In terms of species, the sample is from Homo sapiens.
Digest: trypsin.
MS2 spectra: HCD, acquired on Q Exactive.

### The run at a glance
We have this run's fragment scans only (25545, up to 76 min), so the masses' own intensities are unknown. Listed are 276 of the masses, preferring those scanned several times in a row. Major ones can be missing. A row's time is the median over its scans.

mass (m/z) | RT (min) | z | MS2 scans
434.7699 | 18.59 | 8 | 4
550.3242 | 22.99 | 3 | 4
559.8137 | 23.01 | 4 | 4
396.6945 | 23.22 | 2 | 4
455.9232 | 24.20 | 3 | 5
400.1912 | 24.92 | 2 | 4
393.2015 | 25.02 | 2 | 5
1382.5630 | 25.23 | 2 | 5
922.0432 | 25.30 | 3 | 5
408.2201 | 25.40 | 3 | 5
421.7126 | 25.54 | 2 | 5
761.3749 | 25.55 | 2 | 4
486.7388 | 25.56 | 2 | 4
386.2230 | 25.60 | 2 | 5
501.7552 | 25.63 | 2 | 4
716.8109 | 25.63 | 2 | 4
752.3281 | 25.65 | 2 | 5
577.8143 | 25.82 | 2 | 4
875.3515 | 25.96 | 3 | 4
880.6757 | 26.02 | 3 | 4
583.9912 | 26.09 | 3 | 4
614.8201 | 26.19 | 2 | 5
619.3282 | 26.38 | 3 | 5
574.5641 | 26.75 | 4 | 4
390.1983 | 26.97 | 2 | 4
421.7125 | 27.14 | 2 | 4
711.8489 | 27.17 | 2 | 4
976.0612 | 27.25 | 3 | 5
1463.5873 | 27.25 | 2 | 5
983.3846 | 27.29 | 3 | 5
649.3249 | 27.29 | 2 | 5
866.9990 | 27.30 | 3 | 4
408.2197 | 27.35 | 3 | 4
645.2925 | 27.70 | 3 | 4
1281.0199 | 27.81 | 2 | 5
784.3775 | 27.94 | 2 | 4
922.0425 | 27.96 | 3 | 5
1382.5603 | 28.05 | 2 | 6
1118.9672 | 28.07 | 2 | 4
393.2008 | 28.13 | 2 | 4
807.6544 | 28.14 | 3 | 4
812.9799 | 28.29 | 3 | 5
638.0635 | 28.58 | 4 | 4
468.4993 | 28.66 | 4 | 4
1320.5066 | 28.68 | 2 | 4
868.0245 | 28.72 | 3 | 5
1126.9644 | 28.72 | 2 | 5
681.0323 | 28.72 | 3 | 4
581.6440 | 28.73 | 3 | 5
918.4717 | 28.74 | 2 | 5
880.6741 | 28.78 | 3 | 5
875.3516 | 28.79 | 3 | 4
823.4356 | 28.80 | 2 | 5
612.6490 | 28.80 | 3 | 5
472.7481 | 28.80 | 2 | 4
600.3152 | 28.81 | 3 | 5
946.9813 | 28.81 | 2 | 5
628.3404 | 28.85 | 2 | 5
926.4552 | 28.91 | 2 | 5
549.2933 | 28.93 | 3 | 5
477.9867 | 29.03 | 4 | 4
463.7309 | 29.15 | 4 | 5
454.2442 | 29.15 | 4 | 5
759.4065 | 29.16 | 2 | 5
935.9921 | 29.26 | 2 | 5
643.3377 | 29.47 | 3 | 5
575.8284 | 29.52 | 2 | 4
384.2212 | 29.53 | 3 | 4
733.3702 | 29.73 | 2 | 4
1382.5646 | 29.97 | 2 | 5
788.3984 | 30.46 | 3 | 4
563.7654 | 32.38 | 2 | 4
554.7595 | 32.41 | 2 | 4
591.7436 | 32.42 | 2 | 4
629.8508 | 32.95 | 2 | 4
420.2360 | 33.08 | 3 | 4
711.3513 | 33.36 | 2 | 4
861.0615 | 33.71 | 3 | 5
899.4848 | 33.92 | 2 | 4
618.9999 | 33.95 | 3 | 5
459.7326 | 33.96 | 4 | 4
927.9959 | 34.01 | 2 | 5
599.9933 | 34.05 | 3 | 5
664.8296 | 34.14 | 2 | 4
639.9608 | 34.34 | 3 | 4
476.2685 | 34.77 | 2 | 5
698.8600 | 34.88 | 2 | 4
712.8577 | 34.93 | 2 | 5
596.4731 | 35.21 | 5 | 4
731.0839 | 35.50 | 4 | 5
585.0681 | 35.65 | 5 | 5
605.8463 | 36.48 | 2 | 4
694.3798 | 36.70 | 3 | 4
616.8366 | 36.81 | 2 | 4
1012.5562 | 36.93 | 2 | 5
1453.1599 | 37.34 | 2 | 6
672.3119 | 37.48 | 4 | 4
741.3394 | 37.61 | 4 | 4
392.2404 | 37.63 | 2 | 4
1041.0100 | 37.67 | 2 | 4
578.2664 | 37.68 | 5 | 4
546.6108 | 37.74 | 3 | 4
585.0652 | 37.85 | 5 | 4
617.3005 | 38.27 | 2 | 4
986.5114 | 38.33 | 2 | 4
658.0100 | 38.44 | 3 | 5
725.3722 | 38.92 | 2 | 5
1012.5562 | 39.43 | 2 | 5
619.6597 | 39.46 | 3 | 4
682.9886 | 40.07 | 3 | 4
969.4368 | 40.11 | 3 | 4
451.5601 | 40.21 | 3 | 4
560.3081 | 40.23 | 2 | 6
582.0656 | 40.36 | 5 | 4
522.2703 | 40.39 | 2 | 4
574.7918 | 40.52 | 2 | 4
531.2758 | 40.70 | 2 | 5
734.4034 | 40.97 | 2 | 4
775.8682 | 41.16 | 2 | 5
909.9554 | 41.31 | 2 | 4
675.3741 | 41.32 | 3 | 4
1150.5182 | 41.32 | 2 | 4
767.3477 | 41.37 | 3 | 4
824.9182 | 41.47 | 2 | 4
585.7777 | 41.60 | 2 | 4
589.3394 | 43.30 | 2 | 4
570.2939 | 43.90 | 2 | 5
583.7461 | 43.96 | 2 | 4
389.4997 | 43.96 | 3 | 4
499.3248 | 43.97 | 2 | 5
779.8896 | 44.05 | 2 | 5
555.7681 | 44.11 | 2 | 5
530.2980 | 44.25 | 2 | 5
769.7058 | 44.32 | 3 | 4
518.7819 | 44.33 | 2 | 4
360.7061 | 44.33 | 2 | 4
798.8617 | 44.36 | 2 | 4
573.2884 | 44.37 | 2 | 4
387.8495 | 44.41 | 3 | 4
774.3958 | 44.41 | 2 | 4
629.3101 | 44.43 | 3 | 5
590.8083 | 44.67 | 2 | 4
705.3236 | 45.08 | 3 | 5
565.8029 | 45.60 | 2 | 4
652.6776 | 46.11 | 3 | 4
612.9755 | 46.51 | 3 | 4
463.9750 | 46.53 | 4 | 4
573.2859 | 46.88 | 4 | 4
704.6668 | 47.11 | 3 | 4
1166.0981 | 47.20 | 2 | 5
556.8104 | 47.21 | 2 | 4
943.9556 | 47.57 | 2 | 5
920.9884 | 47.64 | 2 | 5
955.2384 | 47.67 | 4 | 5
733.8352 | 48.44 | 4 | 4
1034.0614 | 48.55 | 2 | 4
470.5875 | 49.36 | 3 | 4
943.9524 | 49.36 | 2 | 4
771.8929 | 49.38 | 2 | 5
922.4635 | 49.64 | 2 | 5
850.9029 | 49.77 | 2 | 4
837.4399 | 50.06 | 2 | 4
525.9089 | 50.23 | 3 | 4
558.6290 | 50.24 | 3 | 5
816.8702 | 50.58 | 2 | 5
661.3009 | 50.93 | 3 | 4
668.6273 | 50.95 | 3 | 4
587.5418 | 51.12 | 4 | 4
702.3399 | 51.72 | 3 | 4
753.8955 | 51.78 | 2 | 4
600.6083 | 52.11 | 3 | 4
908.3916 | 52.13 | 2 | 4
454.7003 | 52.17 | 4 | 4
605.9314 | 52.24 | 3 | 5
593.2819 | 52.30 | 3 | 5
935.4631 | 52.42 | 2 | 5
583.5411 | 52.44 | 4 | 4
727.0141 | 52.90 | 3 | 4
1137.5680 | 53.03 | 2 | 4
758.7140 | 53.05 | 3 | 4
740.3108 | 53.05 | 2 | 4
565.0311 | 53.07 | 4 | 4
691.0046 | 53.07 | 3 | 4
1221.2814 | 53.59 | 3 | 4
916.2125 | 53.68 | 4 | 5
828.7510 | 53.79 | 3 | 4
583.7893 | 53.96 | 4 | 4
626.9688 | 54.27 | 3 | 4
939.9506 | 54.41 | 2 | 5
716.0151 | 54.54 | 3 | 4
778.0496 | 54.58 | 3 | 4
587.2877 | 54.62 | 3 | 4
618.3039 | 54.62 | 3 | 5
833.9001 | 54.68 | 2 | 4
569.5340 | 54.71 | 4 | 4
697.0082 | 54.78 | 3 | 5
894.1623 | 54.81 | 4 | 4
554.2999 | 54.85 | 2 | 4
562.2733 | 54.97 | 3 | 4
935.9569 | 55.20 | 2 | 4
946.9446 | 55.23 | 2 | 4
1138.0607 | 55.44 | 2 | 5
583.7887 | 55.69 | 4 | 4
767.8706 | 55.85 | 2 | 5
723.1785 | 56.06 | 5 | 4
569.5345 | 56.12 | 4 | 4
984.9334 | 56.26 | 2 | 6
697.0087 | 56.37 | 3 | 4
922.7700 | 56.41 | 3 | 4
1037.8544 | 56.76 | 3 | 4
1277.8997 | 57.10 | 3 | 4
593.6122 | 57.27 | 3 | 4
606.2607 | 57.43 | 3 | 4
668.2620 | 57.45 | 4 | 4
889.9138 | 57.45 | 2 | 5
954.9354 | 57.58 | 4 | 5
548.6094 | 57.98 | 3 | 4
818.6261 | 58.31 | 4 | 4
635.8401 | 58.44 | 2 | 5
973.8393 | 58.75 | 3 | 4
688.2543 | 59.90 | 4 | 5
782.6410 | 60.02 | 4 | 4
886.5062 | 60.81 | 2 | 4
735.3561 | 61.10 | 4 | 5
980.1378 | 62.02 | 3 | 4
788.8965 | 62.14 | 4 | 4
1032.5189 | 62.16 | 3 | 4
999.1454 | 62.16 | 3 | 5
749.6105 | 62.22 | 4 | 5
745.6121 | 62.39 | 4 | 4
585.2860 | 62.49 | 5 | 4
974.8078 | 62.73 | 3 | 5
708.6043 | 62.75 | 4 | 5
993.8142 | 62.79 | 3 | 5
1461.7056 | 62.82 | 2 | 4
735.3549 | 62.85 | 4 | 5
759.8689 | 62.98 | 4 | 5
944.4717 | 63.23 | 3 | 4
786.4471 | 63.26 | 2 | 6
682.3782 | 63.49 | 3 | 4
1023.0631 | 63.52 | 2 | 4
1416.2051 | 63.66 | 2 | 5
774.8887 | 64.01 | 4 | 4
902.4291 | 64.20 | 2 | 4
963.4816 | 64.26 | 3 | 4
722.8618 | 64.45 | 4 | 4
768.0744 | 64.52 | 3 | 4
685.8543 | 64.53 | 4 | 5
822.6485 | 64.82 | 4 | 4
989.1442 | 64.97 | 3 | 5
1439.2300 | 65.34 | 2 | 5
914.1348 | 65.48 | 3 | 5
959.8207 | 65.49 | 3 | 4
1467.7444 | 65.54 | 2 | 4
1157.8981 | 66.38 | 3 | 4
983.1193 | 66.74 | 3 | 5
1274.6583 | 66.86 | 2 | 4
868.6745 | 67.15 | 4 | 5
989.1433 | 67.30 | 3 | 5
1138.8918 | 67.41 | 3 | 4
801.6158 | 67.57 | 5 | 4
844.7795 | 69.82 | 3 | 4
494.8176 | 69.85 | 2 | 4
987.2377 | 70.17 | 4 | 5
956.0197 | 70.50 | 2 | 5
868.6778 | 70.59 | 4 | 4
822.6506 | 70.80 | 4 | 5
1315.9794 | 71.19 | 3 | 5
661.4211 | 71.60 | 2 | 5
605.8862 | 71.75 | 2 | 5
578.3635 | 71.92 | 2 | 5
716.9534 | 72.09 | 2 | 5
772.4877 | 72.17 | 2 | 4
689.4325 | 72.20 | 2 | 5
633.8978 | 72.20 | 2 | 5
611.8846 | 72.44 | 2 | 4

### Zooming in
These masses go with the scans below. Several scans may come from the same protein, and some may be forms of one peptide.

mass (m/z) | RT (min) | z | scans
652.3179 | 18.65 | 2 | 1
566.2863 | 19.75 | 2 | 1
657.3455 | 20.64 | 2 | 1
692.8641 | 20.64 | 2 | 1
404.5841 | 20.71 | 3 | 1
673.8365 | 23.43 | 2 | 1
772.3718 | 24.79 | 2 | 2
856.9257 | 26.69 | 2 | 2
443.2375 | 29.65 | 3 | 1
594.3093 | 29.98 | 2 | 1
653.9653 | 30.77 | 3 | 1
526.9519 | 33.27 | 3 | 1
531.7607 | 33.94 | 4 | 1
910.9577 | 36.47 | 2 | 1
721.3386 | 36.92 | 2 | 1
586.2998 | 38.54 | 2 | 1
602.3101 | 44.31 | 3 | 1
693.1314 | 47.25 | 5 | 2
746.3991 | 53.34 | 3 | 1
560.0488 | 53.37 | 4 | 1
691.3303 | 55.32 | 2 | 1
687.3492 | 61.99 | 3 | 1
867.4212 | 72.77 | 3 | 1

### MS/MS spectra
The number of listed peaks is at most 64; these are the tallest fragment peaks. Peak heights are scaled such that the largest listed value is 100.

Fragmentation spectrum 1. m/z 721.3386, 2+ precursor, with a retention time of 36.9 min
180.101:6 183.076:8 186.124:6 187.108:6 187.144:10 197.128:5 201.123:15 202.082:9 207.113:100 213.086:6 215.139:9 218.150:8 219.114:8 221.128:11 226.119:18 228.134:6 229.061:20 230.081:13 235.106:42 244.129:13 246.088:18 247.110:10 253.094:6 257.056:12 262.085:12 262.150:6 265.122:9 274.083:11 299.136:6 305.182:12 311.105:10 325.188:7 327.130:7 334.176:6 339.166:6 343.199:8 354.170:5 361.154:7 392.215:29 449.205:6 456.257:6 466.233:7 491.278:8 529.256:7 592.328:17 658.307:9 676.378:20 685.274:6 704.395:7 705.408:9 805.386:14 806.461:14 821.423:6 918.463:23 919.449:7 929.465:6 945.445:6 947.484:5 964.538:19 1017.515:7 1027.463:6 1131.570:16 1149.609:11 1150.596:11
Proposed peptide: YM(ox)NVLFSC(cam)HVR
Confidence in the match: 90%
Ions assigned: 658.307 [y5+] | 805.386 [y6+] | 918.463 [y7+] | 1017.515 [y8+] | 1131.570 [y9+] | 311.105 [b2+]

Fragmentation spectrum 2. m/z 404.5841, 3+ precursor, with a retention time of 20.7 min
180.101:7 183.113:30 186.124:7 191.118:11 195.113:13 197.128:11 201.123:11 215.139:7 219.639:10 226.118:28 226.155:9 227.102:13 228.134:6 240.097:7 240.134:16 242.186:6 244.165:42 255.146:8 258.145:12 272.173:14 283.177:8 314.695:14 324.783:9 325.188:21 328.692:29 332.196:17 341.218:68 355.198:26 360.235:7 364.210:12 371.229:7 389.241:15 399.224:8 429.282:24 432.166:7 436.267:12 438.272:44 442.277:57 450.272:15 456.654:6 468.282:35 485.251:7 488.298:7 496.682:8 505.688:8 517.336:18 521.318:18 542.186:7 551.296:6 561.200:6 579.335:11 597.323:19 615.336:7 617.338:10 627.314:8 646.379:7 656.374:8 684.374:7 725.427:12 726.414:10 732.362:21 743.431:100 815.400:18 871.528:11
Proposed peptide: GLGLKPEKLEK
Confidence in the match: 99%
Ions assigned: 389.241 [y3+] | 517.336 [y4+] | 646.379 [y5+] | 743.431 [y6+] | 871.528 [y7+] | 436.267 [y7++] | 521.318 [y9++] | 228.134 [b3+] | 341.218 [b4+] | 258.145 [y2-H2O+] | 371.229 [y3-H2O+] | 725.427 [y6-H2O+] | 226.155 [b5-H2O++] | 355.198 [int. KPE] | 468.282 [int. LKPE] | 597.323 [int. PEKLE]

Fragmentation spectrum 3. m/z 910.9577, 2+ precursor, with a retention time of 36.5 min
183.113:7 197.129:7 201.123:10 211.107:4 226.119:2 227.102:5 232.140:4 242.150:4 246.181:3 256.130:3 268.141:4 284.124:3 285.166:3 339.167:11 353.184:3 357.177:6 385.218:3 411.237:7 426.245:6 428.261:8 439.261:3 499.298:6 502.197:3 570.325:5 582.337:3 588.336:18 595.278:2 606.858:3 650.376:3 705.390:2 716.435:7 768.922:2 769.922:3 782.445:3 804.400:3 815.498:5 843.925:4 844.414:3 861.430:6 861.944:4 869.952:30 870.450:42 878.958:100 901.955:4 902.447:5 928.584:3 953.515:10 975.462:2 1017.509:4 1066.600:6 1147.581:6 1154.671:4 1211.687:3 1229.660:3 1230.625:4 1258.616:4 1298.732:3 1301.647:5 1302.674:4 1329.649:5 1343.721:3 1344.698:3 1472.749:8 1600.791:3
Proposed peptide: QRENYLGNSLM(ox)APVGR
Confidence in the match: 90%
Ions assigned: 232.140 [y2+] | 428.261 [y4+] | 499.298 [y5+] | 1017.509 [y10+] | 285.166 [b2+] | 804.400 [b6+] | 861.430 [b7+] | 975.462 [b8+] | 411.237 [y4-NH3+] | 582.337 [y6-CH4SO+] | 782.445 [y8-CH4SO+] | 953.515 [y10-CH4SO+] | 1066.600 [y11-CH4SO+] | 1229.660 [y12-CH4SO+] | 1472.749 [y14-CH4SO+] | 268.141 [b2-NH3+] | 1258.616 [b11-CH4SO+] | 1329.649 [b12-CH4SO+] | 878.958 [precursor-CH4SO++] | 901.955 [precursor-H2O++] | 902.447 [precursor-NH3++]

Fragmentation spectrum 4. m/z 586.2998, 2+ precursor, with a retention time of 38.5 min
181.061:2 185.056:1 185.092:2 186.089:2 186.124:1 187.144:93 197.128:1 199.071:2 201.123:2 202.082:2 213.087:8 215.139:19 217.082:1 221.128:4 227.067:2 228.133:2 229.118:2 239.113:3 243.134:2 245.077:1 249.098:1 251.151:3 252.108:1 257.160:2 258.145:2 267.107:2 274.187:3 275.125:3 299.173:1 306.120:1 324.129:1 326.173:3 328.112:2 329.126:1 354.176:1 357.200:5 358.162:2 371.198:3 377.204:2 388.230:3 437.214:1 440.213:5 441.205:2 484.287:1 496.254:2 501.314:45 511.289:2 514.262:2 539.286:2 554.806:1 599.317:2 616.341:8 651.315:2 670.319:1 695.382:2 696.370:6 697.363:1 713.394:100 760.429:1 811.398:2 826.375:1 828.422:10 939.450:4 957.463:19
Proposed peptide: TLEDPDLNVR
Confidence in the match: 99%
Ions assigned: 274.187 [y2+] | 388.230 [y3+] | 501.314 [y4+] | 616.341 [y5+] | 713.394 [y6+] | 357.200 [y6++] | 828.422 [y7+] | 957.463 [y8+] | 215.139 [b2+] | 257.160 [y2-NH3+] | 484.287 [y4-NH3+] | 599.317 [y5-NH3+] | 695.382 [y6-H2O+] | 696.370 [y6-NH3+] | 811.398 [y7-NH3+] | 939.450 [y8-H2O+] | 197.128 [b2-H2O+] | 326.173 [b3-H2O+] | 187.144 [a2+] | 185.092 [int. DP-CO] | 201.123 [int. DL-CO] | 213.087 [int. DP] | 217.082 [int. ED-CO] | 227.067 [int. ED-H2O] | 228.133 [int. LN] | 229.118 [int. DL] | 243.134 [int. LE] | 245.077 [int. ED] | 328.112 [int. DPD] | 358.162 [int. LED] | 440.213 [int. PDLN] | 539.286 [int. PDLNV]

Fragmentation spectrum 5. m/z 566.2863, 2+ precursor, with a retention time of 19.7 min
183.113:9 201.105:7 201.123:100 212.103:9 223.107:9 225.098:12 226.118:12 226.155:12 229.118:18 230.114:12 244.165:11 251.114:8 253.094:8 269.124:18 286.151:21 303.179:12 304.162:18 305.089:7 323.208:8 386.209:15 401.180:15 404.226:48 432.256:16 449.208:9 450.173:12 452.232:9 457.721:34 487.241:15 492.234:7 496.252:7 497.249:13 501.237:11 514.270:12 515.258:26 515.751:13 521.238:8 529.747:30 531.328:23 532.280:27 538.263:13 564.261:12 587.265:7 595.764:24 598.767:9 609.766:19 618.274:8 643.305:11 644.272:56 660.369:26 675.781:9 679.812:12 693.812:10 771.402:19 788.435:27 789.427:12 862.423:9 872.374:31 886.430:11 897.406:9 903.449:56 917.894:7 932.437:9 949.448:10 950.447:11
Proposed peptide: DIDQEVKER
Confidence in the match: 98%
Ions assigned: 304.162 [y2+] | 432.256 [y3+] | 531.328 [y4+] | 660.369 [y5+] | 788.435 [y6+] | 903.449 [y7+] | 452.232 [y7++] | 229.118 [b2+] | 286.151 [y2-H2O+] | 771.402 [y6-NH3+] | 386.209 [y6-NH3++] | 886.430 [y7-NH3+] | 201.123 [a2+]

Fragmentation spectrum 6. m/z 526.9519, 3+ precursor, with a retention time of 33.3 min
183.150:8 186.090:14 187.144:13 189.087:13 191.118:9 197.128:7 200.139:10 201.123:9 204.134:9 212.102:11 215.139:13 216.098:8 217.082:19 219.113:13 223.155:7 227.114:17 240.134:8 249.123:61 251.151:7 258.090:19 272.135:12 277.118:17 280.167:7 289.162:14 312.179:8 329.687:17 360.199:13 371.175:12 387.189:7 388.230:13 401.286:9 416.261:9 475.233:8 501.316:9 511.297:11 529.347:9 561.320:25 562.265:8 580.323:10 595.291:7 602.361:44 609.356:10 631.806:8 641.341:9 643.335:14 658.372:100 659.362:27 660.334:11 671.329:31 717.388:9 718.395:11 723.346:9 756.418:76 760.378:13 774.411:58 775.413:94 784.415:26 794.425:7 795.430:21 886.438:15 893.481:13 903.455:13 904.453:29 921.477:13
Proposed peptide: SRPLGC(cam)LHPC(cam)ILR
Confidence in the match: 99%
Ions assigned: 401.286 [y3+] | 561.320 [y4+] | 658.372 [y5+] | 329.687 [y5++] | 795.430 [y6+] | 511.297 [b5+] | 671.329 [b6+] | 784.415 [b7+] | 921.477 [b8+] | 641.341 [y5-NH3+] | 227.114 [b2-NH3+] | 903.455 [b8-H2O+] | 904.453 [b8-NH3+] | 643.335 [a6+] | 756.418 [a7+] | 893.481 [a8+] | 371.175 [int. PC(cam)I]
Probable co-eluting peptide: FEGDTLVNR/2 at m/z 525.76, with 277.118 [b2+] | 289.162 [y2+] | 388.230 [y3+] | 501.316 [y4+] | 602.361 [y5+] | 717.388 [y6+] | 774.411 [y7+]

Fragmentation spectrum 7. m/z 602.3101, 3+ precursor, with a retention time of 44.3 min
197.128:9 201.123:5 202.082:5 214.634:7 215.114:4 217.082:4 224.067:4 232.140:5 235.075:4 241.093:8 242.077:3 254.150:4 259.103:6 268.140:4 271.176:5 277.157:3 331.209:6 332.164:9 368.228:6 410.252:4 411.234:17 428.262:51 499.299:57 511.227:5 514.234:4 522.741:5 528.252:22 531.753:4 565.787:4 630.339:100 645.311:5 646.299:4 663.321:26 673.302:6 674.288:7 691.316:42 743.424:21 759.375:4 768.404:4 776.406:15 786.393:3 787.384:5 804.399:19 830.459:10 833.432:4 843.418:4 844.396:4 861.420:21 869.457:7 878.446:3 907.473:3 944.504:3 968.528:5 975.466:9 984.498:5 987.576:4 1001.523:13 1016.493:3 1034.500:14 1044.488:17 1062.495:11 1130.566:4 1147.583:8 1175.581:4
Against scan 3, the neutral mass is about 15.99 Da lighter. The peaks in common include scan 3's b6+, b7+, b8+, y2+, y4+ and y5+. Shifted by that mass: scan 3's y10+ to 1001.523.
Proposed peptide: QRENYLGNSLMAPVGR
Confidence in the match: 99%
Ions assigned: 232.140 [y2+] | 331.209 [y3+] | 428.262 [y4+] | 214.634 [y4++] | 499.299 [y5+] | 630.339 [y6+] | 743.424 [y7+] | 830.459 [y8+] | 944.504 [y9+] | 1001.523 [y10+] | 528.252 [b4+] | 691.316 [b5+] | 804.399 [b6+] | 861.420 [b7+] | 975.466 [b8+] | 1062.495 [b9+] | 531.753 [b9++] | 1175.581 [b10+] | 215.114 [y2-NH3+] | 410.252 [y4-H2O+] | 411.234 [y4-NH3+] | 984.498 [y10-NH3+] | 268.140 [b2-NH3+] | 511.227 [b4-NH3+] | 673.302 [b5-H2O+] | 674.288 [b5-NH3+] | 786.393 [b6-H2O+] | 843.418 [b7-H2O+] | 844.396 [b7-NH3+] | 1044.488 [b9-H2O+] | 522.741 [b9-H2O++] | 663.321 [a5+] | 776.406 [a6+] | 833.432 [a7+] | 1034.500 [a9+] | 1147.583 [a10+] | 197.128 [int. PV] | 201.123 [int. SL] | 202.082 [int. NS] | 241.093 [int. GNS-H2O] | 254.150 [int. PVG] | 259.103 [int. GNS] | 277.157 [int. YL] | 332.164 [int. SLM]

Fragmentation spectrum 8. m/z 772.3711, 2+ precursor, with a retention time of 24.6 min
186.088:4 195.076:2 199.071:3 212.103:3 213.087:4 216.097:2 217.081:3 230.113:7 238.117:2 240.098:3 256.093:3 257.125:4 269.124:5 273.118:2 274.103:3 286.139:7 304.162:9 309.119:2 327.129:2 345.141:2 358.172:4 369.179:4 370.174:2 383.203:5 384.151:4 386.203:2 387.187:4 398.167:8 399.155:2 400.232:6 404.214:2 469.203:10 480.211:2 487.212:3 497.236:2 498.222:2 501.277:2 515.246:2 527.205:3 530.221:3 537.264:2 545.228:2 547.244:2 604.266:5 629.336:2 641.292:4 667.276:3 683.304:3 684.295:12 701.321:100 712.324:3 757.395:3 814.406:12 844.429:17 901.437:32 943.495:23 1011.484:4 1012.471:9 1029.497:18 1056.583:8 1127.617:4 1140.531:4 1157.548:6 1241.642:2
Proposed peptide: LGDTQQSIPGNEER
Confidence in the match: 99%
Ions assigned: 304.162 [y2+] | 547.244 [y4+] | 604.266 [y5+] | 701.321 [y6+] | 814.406 [y7+] | 901.437 [y8+] | 1029.497 [y9+] | 1157.548 [y10+] | 286.139 [b3+] | 387.187 [b4+] | 515.246 [b5+] | 530.221 [y4-NH3+] | 683.304 [y6-H2O+] | 684.295 [y6-NH3+] | 1011.484 [y9-H2O+] | 1012.471 [y9-NH3+] | 1140.531 [y10-NH3+] | 369.179 [b4-H2O+] | 497.236 [b5-H2O+] | 498.222 [b5-NH3+] | 712.324 [b7-H2O+] | 199.071 [int. DT-H2O] | 212.103 [int. TQ-H2O] | 216.097 [int. QS] | 217.081 [int. DT] | 230.113 [int. TQ] | 256.093 [int. GDT-H2O] | 257.125 [int. QQ] | 269.124 [int. PGN] | 274.103 [int. GDT] | 327.129 [int. DTQ-H2O] | 345.141 [int. DTQ] | 358.172 [int. TQQ] | 398.167 [int. PGNE] | 527.205 [int. PGNEE]
Probable co-eluting peptide: ETANAIVSQQTPQR/2 at m/z 771.90, with 400.232 [y3+] | 487.212 [b5+] | 501.277 [y4+] | 629.336 [y5+] | 757.395 [y6+] | 844.429 [y7+] | 943.495 [y8+] | 1056.583 [y9+] | 1127.617 [y10+]

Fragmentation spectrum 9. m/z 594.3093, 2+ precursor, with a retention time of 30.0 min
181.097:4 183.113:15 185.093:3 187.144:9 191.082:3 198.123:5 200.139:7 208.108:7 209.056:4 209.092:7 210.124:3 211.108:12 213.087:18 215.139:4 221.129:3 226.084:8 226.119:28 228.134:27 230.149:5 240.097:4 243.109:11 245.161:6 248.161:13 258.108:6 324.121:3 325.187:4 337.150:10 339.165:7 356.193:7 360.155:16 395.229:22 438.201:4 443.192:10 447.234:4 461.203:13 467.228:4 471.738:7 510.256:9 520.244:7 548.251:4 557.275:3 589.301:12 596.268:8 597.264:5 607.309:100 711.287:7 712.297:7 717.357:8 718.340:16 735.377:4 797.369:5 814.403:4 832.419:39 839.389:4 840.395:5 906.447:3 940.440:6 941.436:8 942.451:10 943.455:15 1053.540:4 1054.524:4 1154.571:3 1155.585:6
Proposed peptide: LNQPQPDFTK
Confidence in the match: 99%
Ions assigned: 248.161 [y2+] | 395.229 [y3+] | 510.256 [y4+] | 607.309 [y5+] | 832.419 [y7+] | 228.134 [b2+] | 356.193 [b3+] | 230.149 [y2-H2O+] | 589.301 [y5-H2O+] | 717.357 [y6-H2O+] | 718.340 [y6-NH3+] | 814.403 [y7-H2O+] | 943.455 [y8-NH3+] | 471.738 [y8-H2O++] | 210.124 [b2-H2O+] | 211.108 [b2-NH3+] | 339.165 [b3-NH3+] | 200.139 [a2+] | 185.093 [int. PD-CO] | 198.123 [int. QP-CO] | 213.087 [int. PD] | 226.119 [int. QP] | 243.109 [int. NQ] | 360.155 [int. PDF] | 438.201 [int. PQPD] | 461.203 [int. PDFT]

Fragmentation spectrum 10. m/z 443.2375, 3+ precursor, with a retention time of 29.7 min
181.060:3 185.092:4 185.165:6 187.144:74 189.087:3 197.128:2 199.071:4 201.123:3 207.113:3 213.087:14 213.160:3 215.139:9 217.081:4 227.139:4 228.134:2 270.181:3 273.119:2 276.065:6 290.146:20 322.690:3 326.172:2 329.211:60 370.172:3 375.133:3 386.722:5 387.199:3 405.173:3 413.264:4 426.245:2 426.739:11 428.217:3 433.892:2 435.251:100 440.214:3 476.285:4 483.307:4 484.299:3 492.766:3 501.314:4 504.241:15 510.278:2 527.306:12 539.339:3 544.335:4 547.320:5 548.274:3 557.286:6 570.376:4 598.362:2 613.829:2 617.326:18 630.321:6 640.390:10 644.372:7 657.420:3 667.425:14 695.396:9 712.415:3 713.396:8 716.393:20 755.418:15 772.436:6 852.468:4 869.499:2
Compared with scan 4, this peptide measures about 156.11 Da heavier. Recurring here: scan 4's b2+. Shifted by that mass, divided by the ion's charge: scan 4's y3+ to 544.335 (y4+ here), y4+ to 657.420 (y5+ here), y5+ to 772.436 (y6+ here), y6+ to 869.499 (y7+ here), y6++ to 435.251 (y7++ here).
Proposed peptide: TLEDPDLNVRR
Confidence in the match: 99%
Ions assigned: 544.335 [y4+] | 657.420 [y5+] | 329.211 [y5++] | 772.436 [y6+] | 386.722 [y6++] | 869.499 [y7+] | 435.251 [y7++] | 492.766 [y8++] | 557.286 [y9++] | 613.829 [y10++] | 215.139 [b2+] | 413.264 [y3-NH3+] | 527.306 [y4-NH3+] | 640.390 [y5-NH3+] | 755.418 [y6-NH3+] | 852.468 [y7-NH3+] | 426.245 [y7-H2O++] | 426.739 [y7-NH3++] | 548.274 [y9-H2O++] | 197.128 [b2-H2O+] | 326.172 [b3-H2O+] | 187.144 [a2+] | 185.092 [int. DP-CO] | 213.087 [int. DP] | 228.134 [int. LN] | 440.214 [int. PDLN] | 483.307 [int. LNVR]

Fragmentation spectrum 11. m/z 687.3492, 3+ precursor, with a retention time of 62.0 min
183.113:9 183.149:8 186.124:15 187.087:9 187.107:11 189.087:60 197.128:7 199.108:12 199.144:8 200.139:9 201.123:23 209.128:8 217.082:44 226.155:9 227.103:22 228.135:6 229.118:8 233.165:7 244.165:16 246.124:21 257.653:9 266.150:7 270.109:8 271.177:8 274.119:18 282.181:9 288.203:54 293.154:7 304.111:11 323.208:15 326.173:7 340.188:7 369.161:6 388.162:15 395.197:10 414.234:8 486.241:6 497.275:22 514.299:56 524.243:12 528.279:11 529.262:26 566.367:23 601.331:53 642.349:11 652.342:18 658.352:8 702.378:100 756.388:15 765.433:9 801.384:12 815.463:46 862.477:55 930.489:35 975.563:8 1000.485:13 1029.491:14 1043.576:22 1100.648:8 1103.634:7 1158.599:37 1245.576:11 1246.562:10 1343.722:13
Proposed peptide: SESWNLK(cam)DLDITSPELR
Confidence in the match: 90%
Ions assigned: 288.203 [y2+] | 209.128 [y3++] | 514.299 [y4+] | 257.653 [y4++] | 601.331 [y5+] | 702.378 [y6+] | 815.463 [y7+] | 930.489 [y8+] | 1043.576 [y9+] | 1158.599 [y10+] | 1343.722 [y11+] | 217.082 [b2+] | 304.111 [b3+] | 1245.576 [b10+] | 271.177 [y2-NH3+] | 497.275 [y4-NH3+] | 189.087 [a2+] | 199.108 [int. PE-CO] | 200.139 [int. NL-CO] | 201.123 [int. DL-CO] | 227.103 [int. PE] | 228.135 [int. NL] | 229.118 [int. DL] | 246.124 [int. SW-CO] | 274.119 [int. SW] | 340.188 [int. PEL] | 388.162 [int. SWN] | 414.234 [int. LK(cam)D] | 528.279 [int. NLK(cam)D] | 529.262 [int. K(cam)DLD]

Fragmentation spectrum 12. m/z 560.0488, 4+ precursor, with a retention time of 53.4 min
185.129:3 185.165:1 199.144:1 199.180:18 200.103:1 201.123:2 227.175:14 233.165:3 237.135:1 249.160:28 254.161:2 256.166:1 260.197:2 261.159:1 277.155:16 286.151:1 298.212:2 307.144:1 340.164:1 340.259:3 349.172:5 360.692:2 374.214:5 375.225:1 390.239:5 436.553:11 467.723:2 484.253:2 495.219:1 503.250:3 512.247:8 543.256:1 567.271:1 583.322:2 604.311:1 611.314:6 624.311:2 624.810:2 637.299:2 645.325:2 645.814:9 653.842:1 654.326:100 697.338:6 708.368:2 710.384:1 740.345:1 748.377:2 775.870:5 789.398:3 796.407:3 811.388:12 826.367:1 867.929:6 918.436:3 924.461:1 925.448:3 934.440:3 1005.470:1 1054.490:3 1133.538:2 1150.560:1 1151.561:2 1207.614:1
Proposed peptide: YLLLLAAGDPREEVHGEAQR
Confidence in the match: 99%
Ions assigned: 374.214 [y3+] | 697.338 [y6+] | 349.172 [y6++] | 796.407 [y7+] | 925.448 [y8+] | 1054.490 [y9+] | 654.326 [y11++] | 436.553 [y11+++] | 740.345 [y13++] | 775.870 [y14++] | 811.388 [y15++] | 867.929 [y16++] | 277.155 [b2+] | 390.239 [b3+] | 286.151 [y2-NH3+] | 543.256 [y5-NH3+] | 340.164 [y6-H2O++] | 645.325 [y11-H2O++] | 645.814 [y11-NH3++] | 249.160 [a2+] | 185.129 [int. LA] | 199.180 [int. LL-CO] | 200.103 [int. AQ] | 227.175 [int. LL] | 237.135 [int. VH] | 254.161 [int. PR] | 256.166 [int. LAA] | 298.212 [int. LLA] | 340.259 [int. LLL] | 495.219 [int. EEVH] | 512.247 [int. PREE] | 611.314 [int. PREEV] | 748.377 [int. PREEVH]

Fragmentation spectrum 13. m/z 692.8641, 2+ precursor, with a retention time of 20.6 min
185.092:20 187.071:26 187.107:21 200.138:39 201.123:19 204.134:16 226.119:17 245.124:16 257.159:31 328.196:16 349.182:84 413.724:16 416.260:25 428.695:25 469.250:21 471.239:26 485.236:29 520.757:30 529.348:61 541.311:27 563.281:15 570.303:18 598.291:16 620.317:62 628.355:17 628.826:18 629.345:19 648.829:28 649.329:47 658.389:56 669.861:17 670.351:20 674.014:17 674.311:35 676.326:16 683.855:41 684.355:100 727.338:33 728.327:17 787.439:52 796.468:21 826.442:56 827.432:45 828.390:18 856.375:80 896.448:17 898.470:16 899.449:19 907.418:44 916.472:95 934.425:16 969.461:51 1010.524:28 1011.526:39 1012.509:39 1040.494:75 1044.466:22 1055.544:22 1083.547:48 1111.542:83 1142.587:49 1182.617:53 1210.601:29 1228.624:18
Proposed peptide: AGPSREEELAAVR
Confidence in the match: 99%
Ions assigned: 416.260 [y4+] | 529.348 [y5+] | 658.389 [y6+] | 787.439 [y7+] | 916.472 [y8+] | 628.826 [y11++] | 226.119 [b3+] | 469.250 [b5+] | 598.291 [b6+] | 727.338 [b7+] | 856.375 [b8+] | 428.695 [b8++] | 969.461 [b9+] | 485.236 [b9++] | 1040.494 [b10+] | 520.757 [b10++] | 1111.542 [b11+] | 1210.601 [b12+] | 257.159 [y2-NH3+] | 328.196 [y3-NH3+] | 898.470 [y8-H2O+] | 899.449 [y8-NH3+] | 1055.544 [y9-NH3+] | 1142.587 [y10-NH3+] | 620.317 [y11-NH3++] | 648.829 [y12-NH3++] | 570.303 [a6+] | 1012.509 [a10+] | 1083.547 [a11+] | 1182.617 [a12+] | 683.855 [precursor-H2O++] | 684.355 [precursor-NH3++] | 185.092 [int. PS]

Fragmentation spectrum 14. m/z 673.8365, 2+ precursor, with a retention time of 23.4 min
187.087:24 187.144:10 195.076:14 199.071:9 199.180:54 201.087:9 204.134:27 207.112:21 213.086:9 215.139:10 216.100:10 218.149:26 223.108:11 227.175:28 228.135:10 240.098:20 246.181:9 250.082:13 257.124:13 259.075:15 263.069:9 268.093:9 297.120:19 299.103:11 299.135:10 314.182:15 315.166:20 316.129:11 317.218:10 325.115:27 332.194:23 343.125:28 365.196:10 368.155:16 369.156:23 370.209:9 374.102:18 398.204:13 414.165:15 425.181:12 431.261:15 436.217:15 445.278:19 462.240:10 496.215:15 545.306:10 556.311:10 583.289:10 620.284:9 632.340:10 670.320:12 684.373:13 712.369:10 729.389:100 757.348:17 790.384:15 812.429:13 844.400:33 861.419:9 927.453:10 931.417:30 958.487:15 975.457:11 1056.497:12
Proposed peptide: ILEM(ox)DPSNVQGK
Confidence in the match: 99%
Ions assigned: 204.134 [y2+] | 332.194 [y3+] | 431.261 [y4+] | 545.306 [y5+] | 632.340 [y6+] | 729.389 [y7+] | 365.196 [y7++] | 227.175 [b2+] | 314.182 [y3-H2O+] | 315.166 [y3-NH3+] | 712.369 [y7-NH3+] | 927.453 [y9-CH4SO+] | 1056.497 [y10-CH4SO+] | 199.180 [a2+] | 299.135 [int. PSN] | 398.204 [int. PSNV] | 414.165 [int. DPSN]

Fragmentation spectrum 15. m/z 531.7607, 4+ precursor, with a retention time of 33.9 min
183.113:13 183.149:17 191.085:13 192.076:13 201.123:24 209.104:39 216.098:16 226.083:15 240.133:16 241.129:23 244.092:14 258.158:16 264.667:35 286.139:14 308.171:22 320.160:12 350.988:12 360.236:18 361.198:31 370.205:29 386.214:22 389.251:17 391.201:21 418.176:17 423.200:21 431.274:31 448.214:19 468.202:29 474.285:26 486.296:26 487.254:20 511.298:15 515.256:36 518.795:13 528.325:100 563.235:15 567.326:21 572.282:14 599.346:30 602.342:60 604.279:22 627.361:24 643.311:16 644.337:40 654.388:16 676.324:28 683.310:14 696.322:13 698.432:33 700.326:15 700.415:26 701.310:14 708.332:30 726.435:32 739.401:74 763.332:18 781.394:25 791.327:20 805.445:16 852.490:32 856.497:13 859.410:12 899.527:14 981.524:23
Proposed peptide: TRQEQGAENEELHQLWR
Confidence in the match: 99%
Ions assigned: 361.198 [y2+] | 474.285 [y3+] | 602.342 [y4+] | 739.401 [y5+] | 370.205 [y5++] | 852.490 [y6+] | 981.524 [y7+] | 258.158 [b2+] | 386.214 [b3+] | 515.256 [b4+] | 643.311 [b5+] | 700.326 [b6+] | 241.129 [b2-NH3+] | 683.310 [b6-NH3+]

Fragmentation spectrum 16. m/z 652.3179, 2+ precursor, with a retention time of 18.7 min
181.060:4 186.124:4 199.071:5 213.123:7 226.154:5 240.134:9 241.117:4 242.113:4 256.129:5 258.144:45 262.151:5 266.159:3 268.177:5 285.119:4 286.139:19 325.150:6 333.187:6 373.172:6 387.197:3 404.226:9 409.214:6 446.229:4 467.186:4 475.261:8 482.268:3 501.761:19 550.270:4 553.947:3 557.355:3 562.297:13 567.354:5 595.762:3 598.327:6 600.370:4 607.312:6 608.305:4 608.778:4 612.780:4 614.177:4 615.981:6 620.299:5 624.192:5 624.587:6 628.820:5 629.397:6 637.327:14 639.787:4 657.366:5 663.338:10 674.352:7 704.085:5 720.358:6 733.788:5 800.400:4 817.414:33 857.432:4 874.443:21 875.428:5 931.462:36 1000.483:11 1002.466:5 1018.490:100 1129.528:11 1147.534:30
Proposed peptide: (cam)-VESGGPGTSAASAR
Confidence in the match: 85%
Lower-ranked matches: anything else [15%]
Ions assigned: 333.187 [y3+] | 404.226 [y4+] | 475.261 [y5+] | 562.297 [y6+] | 663.338 [y7+] | 720.358 [y8+] | 817.414 [y9+] | 409.214 [y9++] | 874.443 [y10+] | 931.462 [y11+] | 1018.490 [y12+] | 1147.534 [y13+] | 286.139 [b2+] | 373.172 [b3+] | 1129.528 [b13+] | 387.197 [y4-NH3+] | 800.400 [y9-NH3+] | 1000.483 [y12-H2O+] | 258.144 [a2+] | 256.129 [int. PGT]

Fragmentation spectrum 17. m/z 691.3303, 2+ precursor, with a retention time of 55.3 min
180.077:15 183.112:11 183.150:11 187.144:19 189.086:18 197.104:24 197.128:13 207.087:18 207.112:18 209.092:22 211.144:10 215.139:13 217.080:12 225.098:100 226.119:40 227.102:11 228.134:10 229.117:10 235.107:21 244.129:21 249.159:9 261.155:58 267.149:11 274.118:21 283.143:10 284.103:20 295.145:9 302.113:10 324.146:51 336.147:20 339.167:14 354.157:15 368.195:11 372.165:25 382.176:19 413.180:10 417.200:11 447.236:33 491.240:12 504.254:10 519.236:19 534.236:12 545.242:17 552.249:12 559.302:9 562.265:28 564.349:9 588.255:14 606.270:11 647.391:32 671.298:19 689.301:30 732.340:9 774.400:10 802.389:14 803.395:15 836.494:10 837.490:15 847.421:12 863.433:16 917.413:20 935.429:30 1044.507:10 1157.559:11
Proposed peptide: HSFFSTIDWNK
Confidence in the match: 99%
Ions assigned: 261.155 [y2+] | 447.236 [y3+] | 562.265 [y4+] | 863.433 [y7+] | 1157.559 [y9+] | 225.098 [b2+] | 372.165 [b3+] | 519.236 [b4+] | 606.270 [b5+] | 354.157 [b6++] | 935.429 [b8+] | 244.129 [y2-NH3+] | 545.242 [y4-NH3+] | 207.087 [b2-H2O+] | 588.255 [b5-H2O+] | 689.301 [b6-H2O+] | 802.389 [b7-H2O+] | 917.413 [b8-H2O+] | 552.249 [b9-H2O++] | 197.104 [a2+] | 491.240 [a4+] | 187.144 [int. TI-CO] | 189.086 [int. ST] | 197.128 [int. TI-H2O] | 207.112 [int. SF-CO] | 215.139 [int. TI] | 229.117 [int. ID] | 235.107 [int. SF] | 267.149 [int. FF-CO] | 274.118 [int. DW-CO] | 295.145 [int. FF] | 302.113 [int. DW] | 382.176 [int. SFF] | 417.200 [int. STID] | 803.395 [b7-H2O+ isotope]

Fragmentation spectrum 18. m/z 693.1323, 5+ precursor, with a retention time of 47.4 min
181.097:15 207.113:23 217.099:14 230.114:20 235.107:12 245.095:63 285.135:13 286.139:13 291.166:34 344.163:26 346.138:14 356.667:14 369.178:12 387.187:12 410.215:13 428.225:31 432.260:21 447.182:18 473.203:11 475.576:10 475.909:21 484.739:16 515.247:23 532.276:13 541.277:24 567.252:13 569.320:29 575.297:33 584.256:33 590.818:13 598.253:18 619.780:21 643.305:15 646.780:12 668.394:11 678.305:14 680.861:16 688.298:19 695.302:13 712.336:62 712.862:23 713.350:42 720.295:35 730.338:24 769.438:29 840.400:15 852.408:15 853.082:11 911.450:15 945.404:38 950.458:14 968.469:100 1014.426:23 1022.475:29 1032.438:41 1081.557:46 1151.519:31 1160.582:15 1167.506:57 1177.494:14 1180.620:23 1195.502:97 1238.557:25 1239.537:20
Relative to scan 8, the neutral mass is about 1917.90 Da heavier. Recurring here: scan 8's b3+, b4+ and b5+.
Proposed peptide: LGDTQQSIPGNEERFDSYPM(ox)VLGAQHFHSGK
Confidence in the match: 90%
Ions assigned: 291.166 [y3+] | 428.225 [y4+] | 575.297 [y5+] | 911.450 [y8+] | 968.469 [y9+] | 484.739 [y9++] | 1081.557 [y10+] | 541.277 [y10++] | 1180.620 [y11+] | 590.818 [y11++] | 712.862 [y13++] | 475.576 [y13+++] | 286.139 [b3+] | 387.187 [b4+] | 515.247 [b5+] | 643.305 [b6+] | 730.338 [b7+] | 410.215 [y4-H2O+] | 950.458 [y9-H2O+] | 532.276 [y10-H2O++] | 680.861 [y13-CH4SO++] | 369.178 [b4-H2O+] | 344.163 [int. PM(ox)V] | 473.203 [int. DTQQ]

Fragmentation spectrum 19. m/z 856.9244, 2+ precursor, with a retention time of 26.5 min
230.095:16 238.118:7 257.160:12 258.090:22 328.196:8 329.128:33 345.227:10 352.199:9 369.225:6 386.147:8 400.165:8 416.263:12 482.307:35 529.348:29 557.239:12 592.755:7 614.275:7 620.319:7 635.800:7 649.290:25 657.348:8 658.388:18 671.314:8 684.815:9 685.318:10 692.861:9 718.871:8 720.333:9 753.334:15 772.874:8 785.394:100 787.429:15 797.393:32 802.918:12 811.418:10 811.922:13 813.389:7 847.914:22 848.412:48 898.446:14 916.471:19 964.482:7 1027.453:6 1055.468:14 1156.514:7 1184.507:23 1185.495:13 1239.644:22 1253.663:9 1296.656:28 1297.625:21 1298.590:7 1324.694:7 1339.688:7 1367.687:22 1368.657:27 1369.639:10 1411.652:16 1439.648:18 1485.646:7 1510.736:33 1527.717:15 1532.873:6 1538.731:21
Compared with scan 13, the neutral mass is about 328.12 Da heavier. The peaks in common include scan 13's y4+, y5+, y6+, y7+ and y8+. Moved by the same mass, divided by the ion's charge: scan 13's b7+ to 1055.468 (b10+ here), b8+ to 1184.507 (b11+ here), b8++ to 592.755 (b11++ here), b9++ to 649.290 (b12++ here), b10++ to 684.815 (b13++ here).
Proposed peptide: APC(cam)AGPSREEELAAVR
Confidence in the match: 99%
Ions assigned: 345.227 [y3+] | 416.263 [y4+] | 529.348 [y5+] | 658.388 [y6+] | 787.429 [y7+] | 916.471 [y8+] | 657.348 [y12++] | 692.861 [y13++] | 772.874 [y14++] | 329.128 [b3+] | 400.165 [b4+] | 1055.468 [b10+] | 1184.507 [b11+] | 592.755 [b11++] | 649.290 [b12++] | 684.815 [b13++] | 1439.648 [b14+] | 720.333 [b14++] | 1538.731 [b15+] | 257.160 [y2-NH3+] | 328.196 [y3-NH3+] | 1239.644 [y11-NH3+] | 620.319 [y11-NH3++] | 1296.656 [y12-NH3+] | 1367.687 [y13-NH3+] | 1527.717 [y14-NH3+] | 1510.736 [a15+] | 847.914 [precursor-H2O++] | 848.412 [precursor-NH3++] | 230.095 [int. PC(cam)-CO] | 258.090 [int. PC(cam)] | 386.147 [int. PC(cam)AG] | 685.318 [b13++ isotope]

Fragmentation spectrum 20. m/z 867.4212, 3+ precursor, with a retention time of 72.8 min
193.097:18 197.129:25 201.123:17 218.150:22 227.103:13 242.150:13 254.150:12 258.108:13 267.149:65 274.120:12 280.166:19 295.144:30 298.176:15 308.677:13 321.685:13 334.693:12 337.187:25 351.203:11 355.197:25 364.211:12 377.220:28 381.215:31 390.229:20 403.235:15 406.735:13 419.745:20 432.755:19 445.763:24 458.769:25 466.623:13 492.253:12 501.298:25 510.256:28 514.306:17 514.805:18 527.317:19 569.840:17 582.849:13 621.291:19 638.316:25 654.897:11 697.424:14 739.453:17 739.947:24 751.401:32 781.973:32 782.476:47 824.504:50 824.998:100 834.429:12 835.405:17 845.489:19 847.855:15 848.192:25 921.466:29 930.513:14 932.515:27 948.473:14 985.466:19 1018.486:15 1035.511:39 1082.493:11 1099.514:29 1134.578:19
Proposed peptide: FFEGPVTGIFSGYVNSM(ox)LQEYAK
Confidence in the match: 90%
Ions assigned: 218.150 [y2+] | 381.215 [y3+] | 510.256 [y4+] | 638.316 [y5+] | 751.401 [y6+] | 985.466 [y8+] | 1099.514 [y9+] | 295.144 [b2+] | 835.405 [b8+] | 948.473 [b9+] | 201.123 [y2-NH3+] | 492.253 [y4-H2O+] | 621.291 [y5-NH3+] | 921.466 [y8-CH4SO+] | 1035.511 [y9-CH4SO+] | 1082.493 [y9-NH3+] | 1134.578 [y10-CH4SO+] | 267.149 [a2+] | 254.150 [int. GPV] | 280.166 [int. PVT-H2O] | 298.176 [int. PVT] | 355.197 [int. GPVT]

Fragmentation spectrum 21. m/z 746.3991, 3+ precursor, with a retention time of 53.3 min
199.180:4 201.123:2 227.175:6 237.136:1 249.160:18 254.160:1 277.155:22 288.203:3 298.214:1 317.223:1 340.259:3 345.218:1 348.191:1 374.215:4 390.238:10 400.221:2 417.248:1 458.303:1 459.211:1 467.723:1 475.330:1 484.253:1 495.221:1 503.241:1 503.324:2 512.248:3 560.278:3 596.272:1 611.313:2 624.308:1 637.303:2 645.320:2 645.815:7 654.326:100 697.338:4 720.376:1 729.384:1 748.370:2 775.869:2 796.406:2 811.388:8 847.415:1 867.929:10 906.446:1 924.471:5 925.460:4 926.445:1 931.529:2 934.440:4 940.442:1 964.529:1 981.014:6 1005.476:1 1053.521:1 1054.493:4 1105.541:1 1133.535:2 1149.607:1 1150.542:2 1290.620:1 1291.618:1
The same neutral mass as scan 12, at another charge and at about the same time. Recurring here: scan 12's y3+, y6+, y7+, y9+, y11++, y14++, y15++ and y16++.
Proposed peptide: YLLLLAAGDPREEVHGEAQR
Confidence in the match: 99%
Ions assigned: 374.215 [y3+] | 560.278 [y5+] | 697.338 [y6+] | 796.406 [y7+] | 1054.493 [y9+] | 654.326 [y11++] | 775.869 [y14++] | 811.388 [y15++] | 867.929 [y16++] | 924.471 [y17++] | 981.014 [y18++] | 277.155 [b2+] | 390.238 [b3+] | 503.324 [b4+] | 1290.620 [y11-NH3+] | 645.320 [y11-H2O++] | 645.815 [y11-NH3++] | 249.160 [a2+] | 475.330 [a4+] | 199.180 [int. LL-CO] | 227.175 [int. LL] | 237.136 [int. VH] | 254.160 [int. PR] | 298.214 [int. LLA] | 340.259 [int. LLL] | 495.221 [int. EEVH] | 512.248 [int. PREE] | 611.313 [int. PREEV] | 748.370 [int. PREEVH] | 1291.618 [y11-NH3+ isotope]

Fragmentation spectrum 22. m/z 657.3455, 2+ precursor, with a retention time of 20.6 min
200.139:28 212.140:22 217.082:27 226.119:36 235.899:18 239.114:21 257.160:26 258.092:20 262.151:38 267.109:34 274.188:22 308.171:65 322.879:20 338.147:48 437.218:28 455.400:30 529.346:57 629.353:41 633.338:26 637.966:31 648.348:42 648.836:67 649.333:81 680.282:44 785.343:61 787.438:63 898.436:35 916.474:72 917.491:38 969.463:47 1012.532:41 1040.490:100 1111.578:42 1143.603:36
Compared with scan 13, the neutral mass is about 71.04 Da lighter. The peaks in common include scan 13's y5+, y7+ and y8+. Moved by the same mass: that scan's b8+ to 785.343 (b7+ here), b9+ to 898.436 (b8+ here), b10+ to 969.463 (b9+ here), b11+ to 1040.490 (b10+ here).
Proposed peptide: GPSREEELAAVR
Confidence in the match: 99%
Ions assigned: 274.188 [y2+] | 529.346 [y5+] | 787.438 [y7+] | 916.474 [y8+] | 785.343 [b7+] | 898.436 [b8+] | 969.463 [b9+] | 1040.490 [b10+] | 257.160 [y2-NH3+] | 648.348 [precursor-H2O++] | 648.836 [precursor-NH3++] | 649.333 [precursor-NH3++ isotope]

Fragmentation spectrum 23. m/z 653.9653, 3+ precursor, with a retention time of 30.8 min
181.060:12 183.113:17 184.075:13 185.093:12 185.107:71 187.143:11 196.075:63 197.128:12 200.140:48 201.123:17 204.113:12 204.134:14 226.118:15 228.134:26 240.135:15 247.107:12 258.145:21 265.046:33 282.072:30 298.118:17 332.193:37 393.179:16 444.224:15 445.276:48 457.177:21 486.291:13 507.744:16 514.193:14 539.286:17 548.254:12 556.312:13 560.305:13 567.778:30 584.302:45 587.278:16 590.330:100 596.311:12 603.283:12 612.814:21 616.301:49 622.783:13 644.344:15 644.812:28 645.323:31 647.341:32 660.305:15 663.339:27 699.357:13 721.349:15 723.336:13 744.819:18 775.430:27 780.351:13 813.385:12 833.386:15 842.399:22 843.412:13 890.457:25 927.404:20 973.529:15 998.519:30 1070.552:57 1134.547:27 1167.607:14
Proposed peptide: no peptide assigned

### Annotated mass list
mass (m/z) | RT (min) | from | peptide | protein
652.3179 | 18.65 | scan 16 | (cam)-VESGGPGTSAASAR | MMTAG2
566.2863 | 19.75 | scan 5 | DIDQEVKER | CAND1 (or a close relative)
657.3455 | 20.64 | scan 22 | GPSREEELAAVR | MMTAG2
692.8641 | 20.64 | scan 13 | AGPSREEELAAVR | MMTAG2
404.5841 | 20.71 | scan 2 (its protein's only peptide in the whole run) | GLGLKPEKLEK | LPCAT1 (rests on one peptide)
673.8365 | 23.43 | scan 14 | ILEM(ox)DPSNVQGK | TMTC3
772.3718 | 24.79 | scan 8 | LGDTQQSIPGNEER | TRIM21
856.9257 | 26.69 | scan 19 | APC(cam)AGPSREEELAAVR | MMTAG2
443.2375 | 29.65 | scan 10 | TLEDPDLNVRR | CAND1
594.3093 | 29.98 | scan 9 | LNQPQPDFTK | MYO1D
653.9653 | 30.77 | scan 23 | unlabelled | -
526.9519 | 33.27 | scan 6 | SRPLGC(cam)LHPC(cam)ILR | NFXL1
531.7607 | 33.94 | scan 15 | TRQEQGAENEELHQLWR | SKIC3
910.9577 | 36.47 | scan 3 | QRENYLGNSLM(ox)APVGR | MMTAG2
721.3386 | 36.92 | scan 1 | YM(ox)NVLFSC(cam)HVR | MYO1D
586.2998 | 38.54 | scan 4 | TLEDPDLNVR | CAND1
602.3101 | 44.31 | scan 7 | QRENYLGNSLMAPVGR | MMTAG2
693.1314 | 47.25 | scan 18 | LGDTQQSIPGNEERFDSYPM(ox)VLGAQHFHSGK | TRIM21
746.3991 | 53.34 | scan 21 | YLLLLAAGDPREEVHGEAQR | ECPAS
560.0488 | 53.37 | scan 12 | YLLLLAAGDPREEVHGEAQR | ECPAS
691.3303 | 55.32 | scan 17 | HSFFSTIDWNK | RPS6KA3
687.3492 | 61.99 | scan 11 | SESWNLK(cam)DLDITSPELR | TRIM21
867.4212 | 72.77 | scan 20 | FFEGPVTGIFSGYVNSM(ox)LQEYAK | CSE1L

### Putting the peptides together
- Scans 1 and 9: 2 peptides of Unconventional myosin-Id (MYO1D, O94832). These scans cover residues 854-864 and 985-994 of its 1006 residues.
- Scans 3, 7, 13, 16, 19 and 22: 5 peptides of Multiple myeloma tumor-associated protein 2 (MMTAG2, Q9BU76). These scans cover residues 26-41, 56-71 and 153-166 of its 263 residues.
- Scans 4, 5 and 10: 3 peptides of Cullin-associated NEDD8-dissociated protein 1 (CAND1, Q86VP6). These scans cover residues 580-588 and 1014-1024 of its 1230 residues. 1 of the peptides could also come from a close relative.
- Scans 8, 11 and 18: 3 peptides of E3 ubiquitin-protein ligase TRIM21 (TRIM21, P19474). These scans cover residues 254-270 and 311-341 of its 475 residues.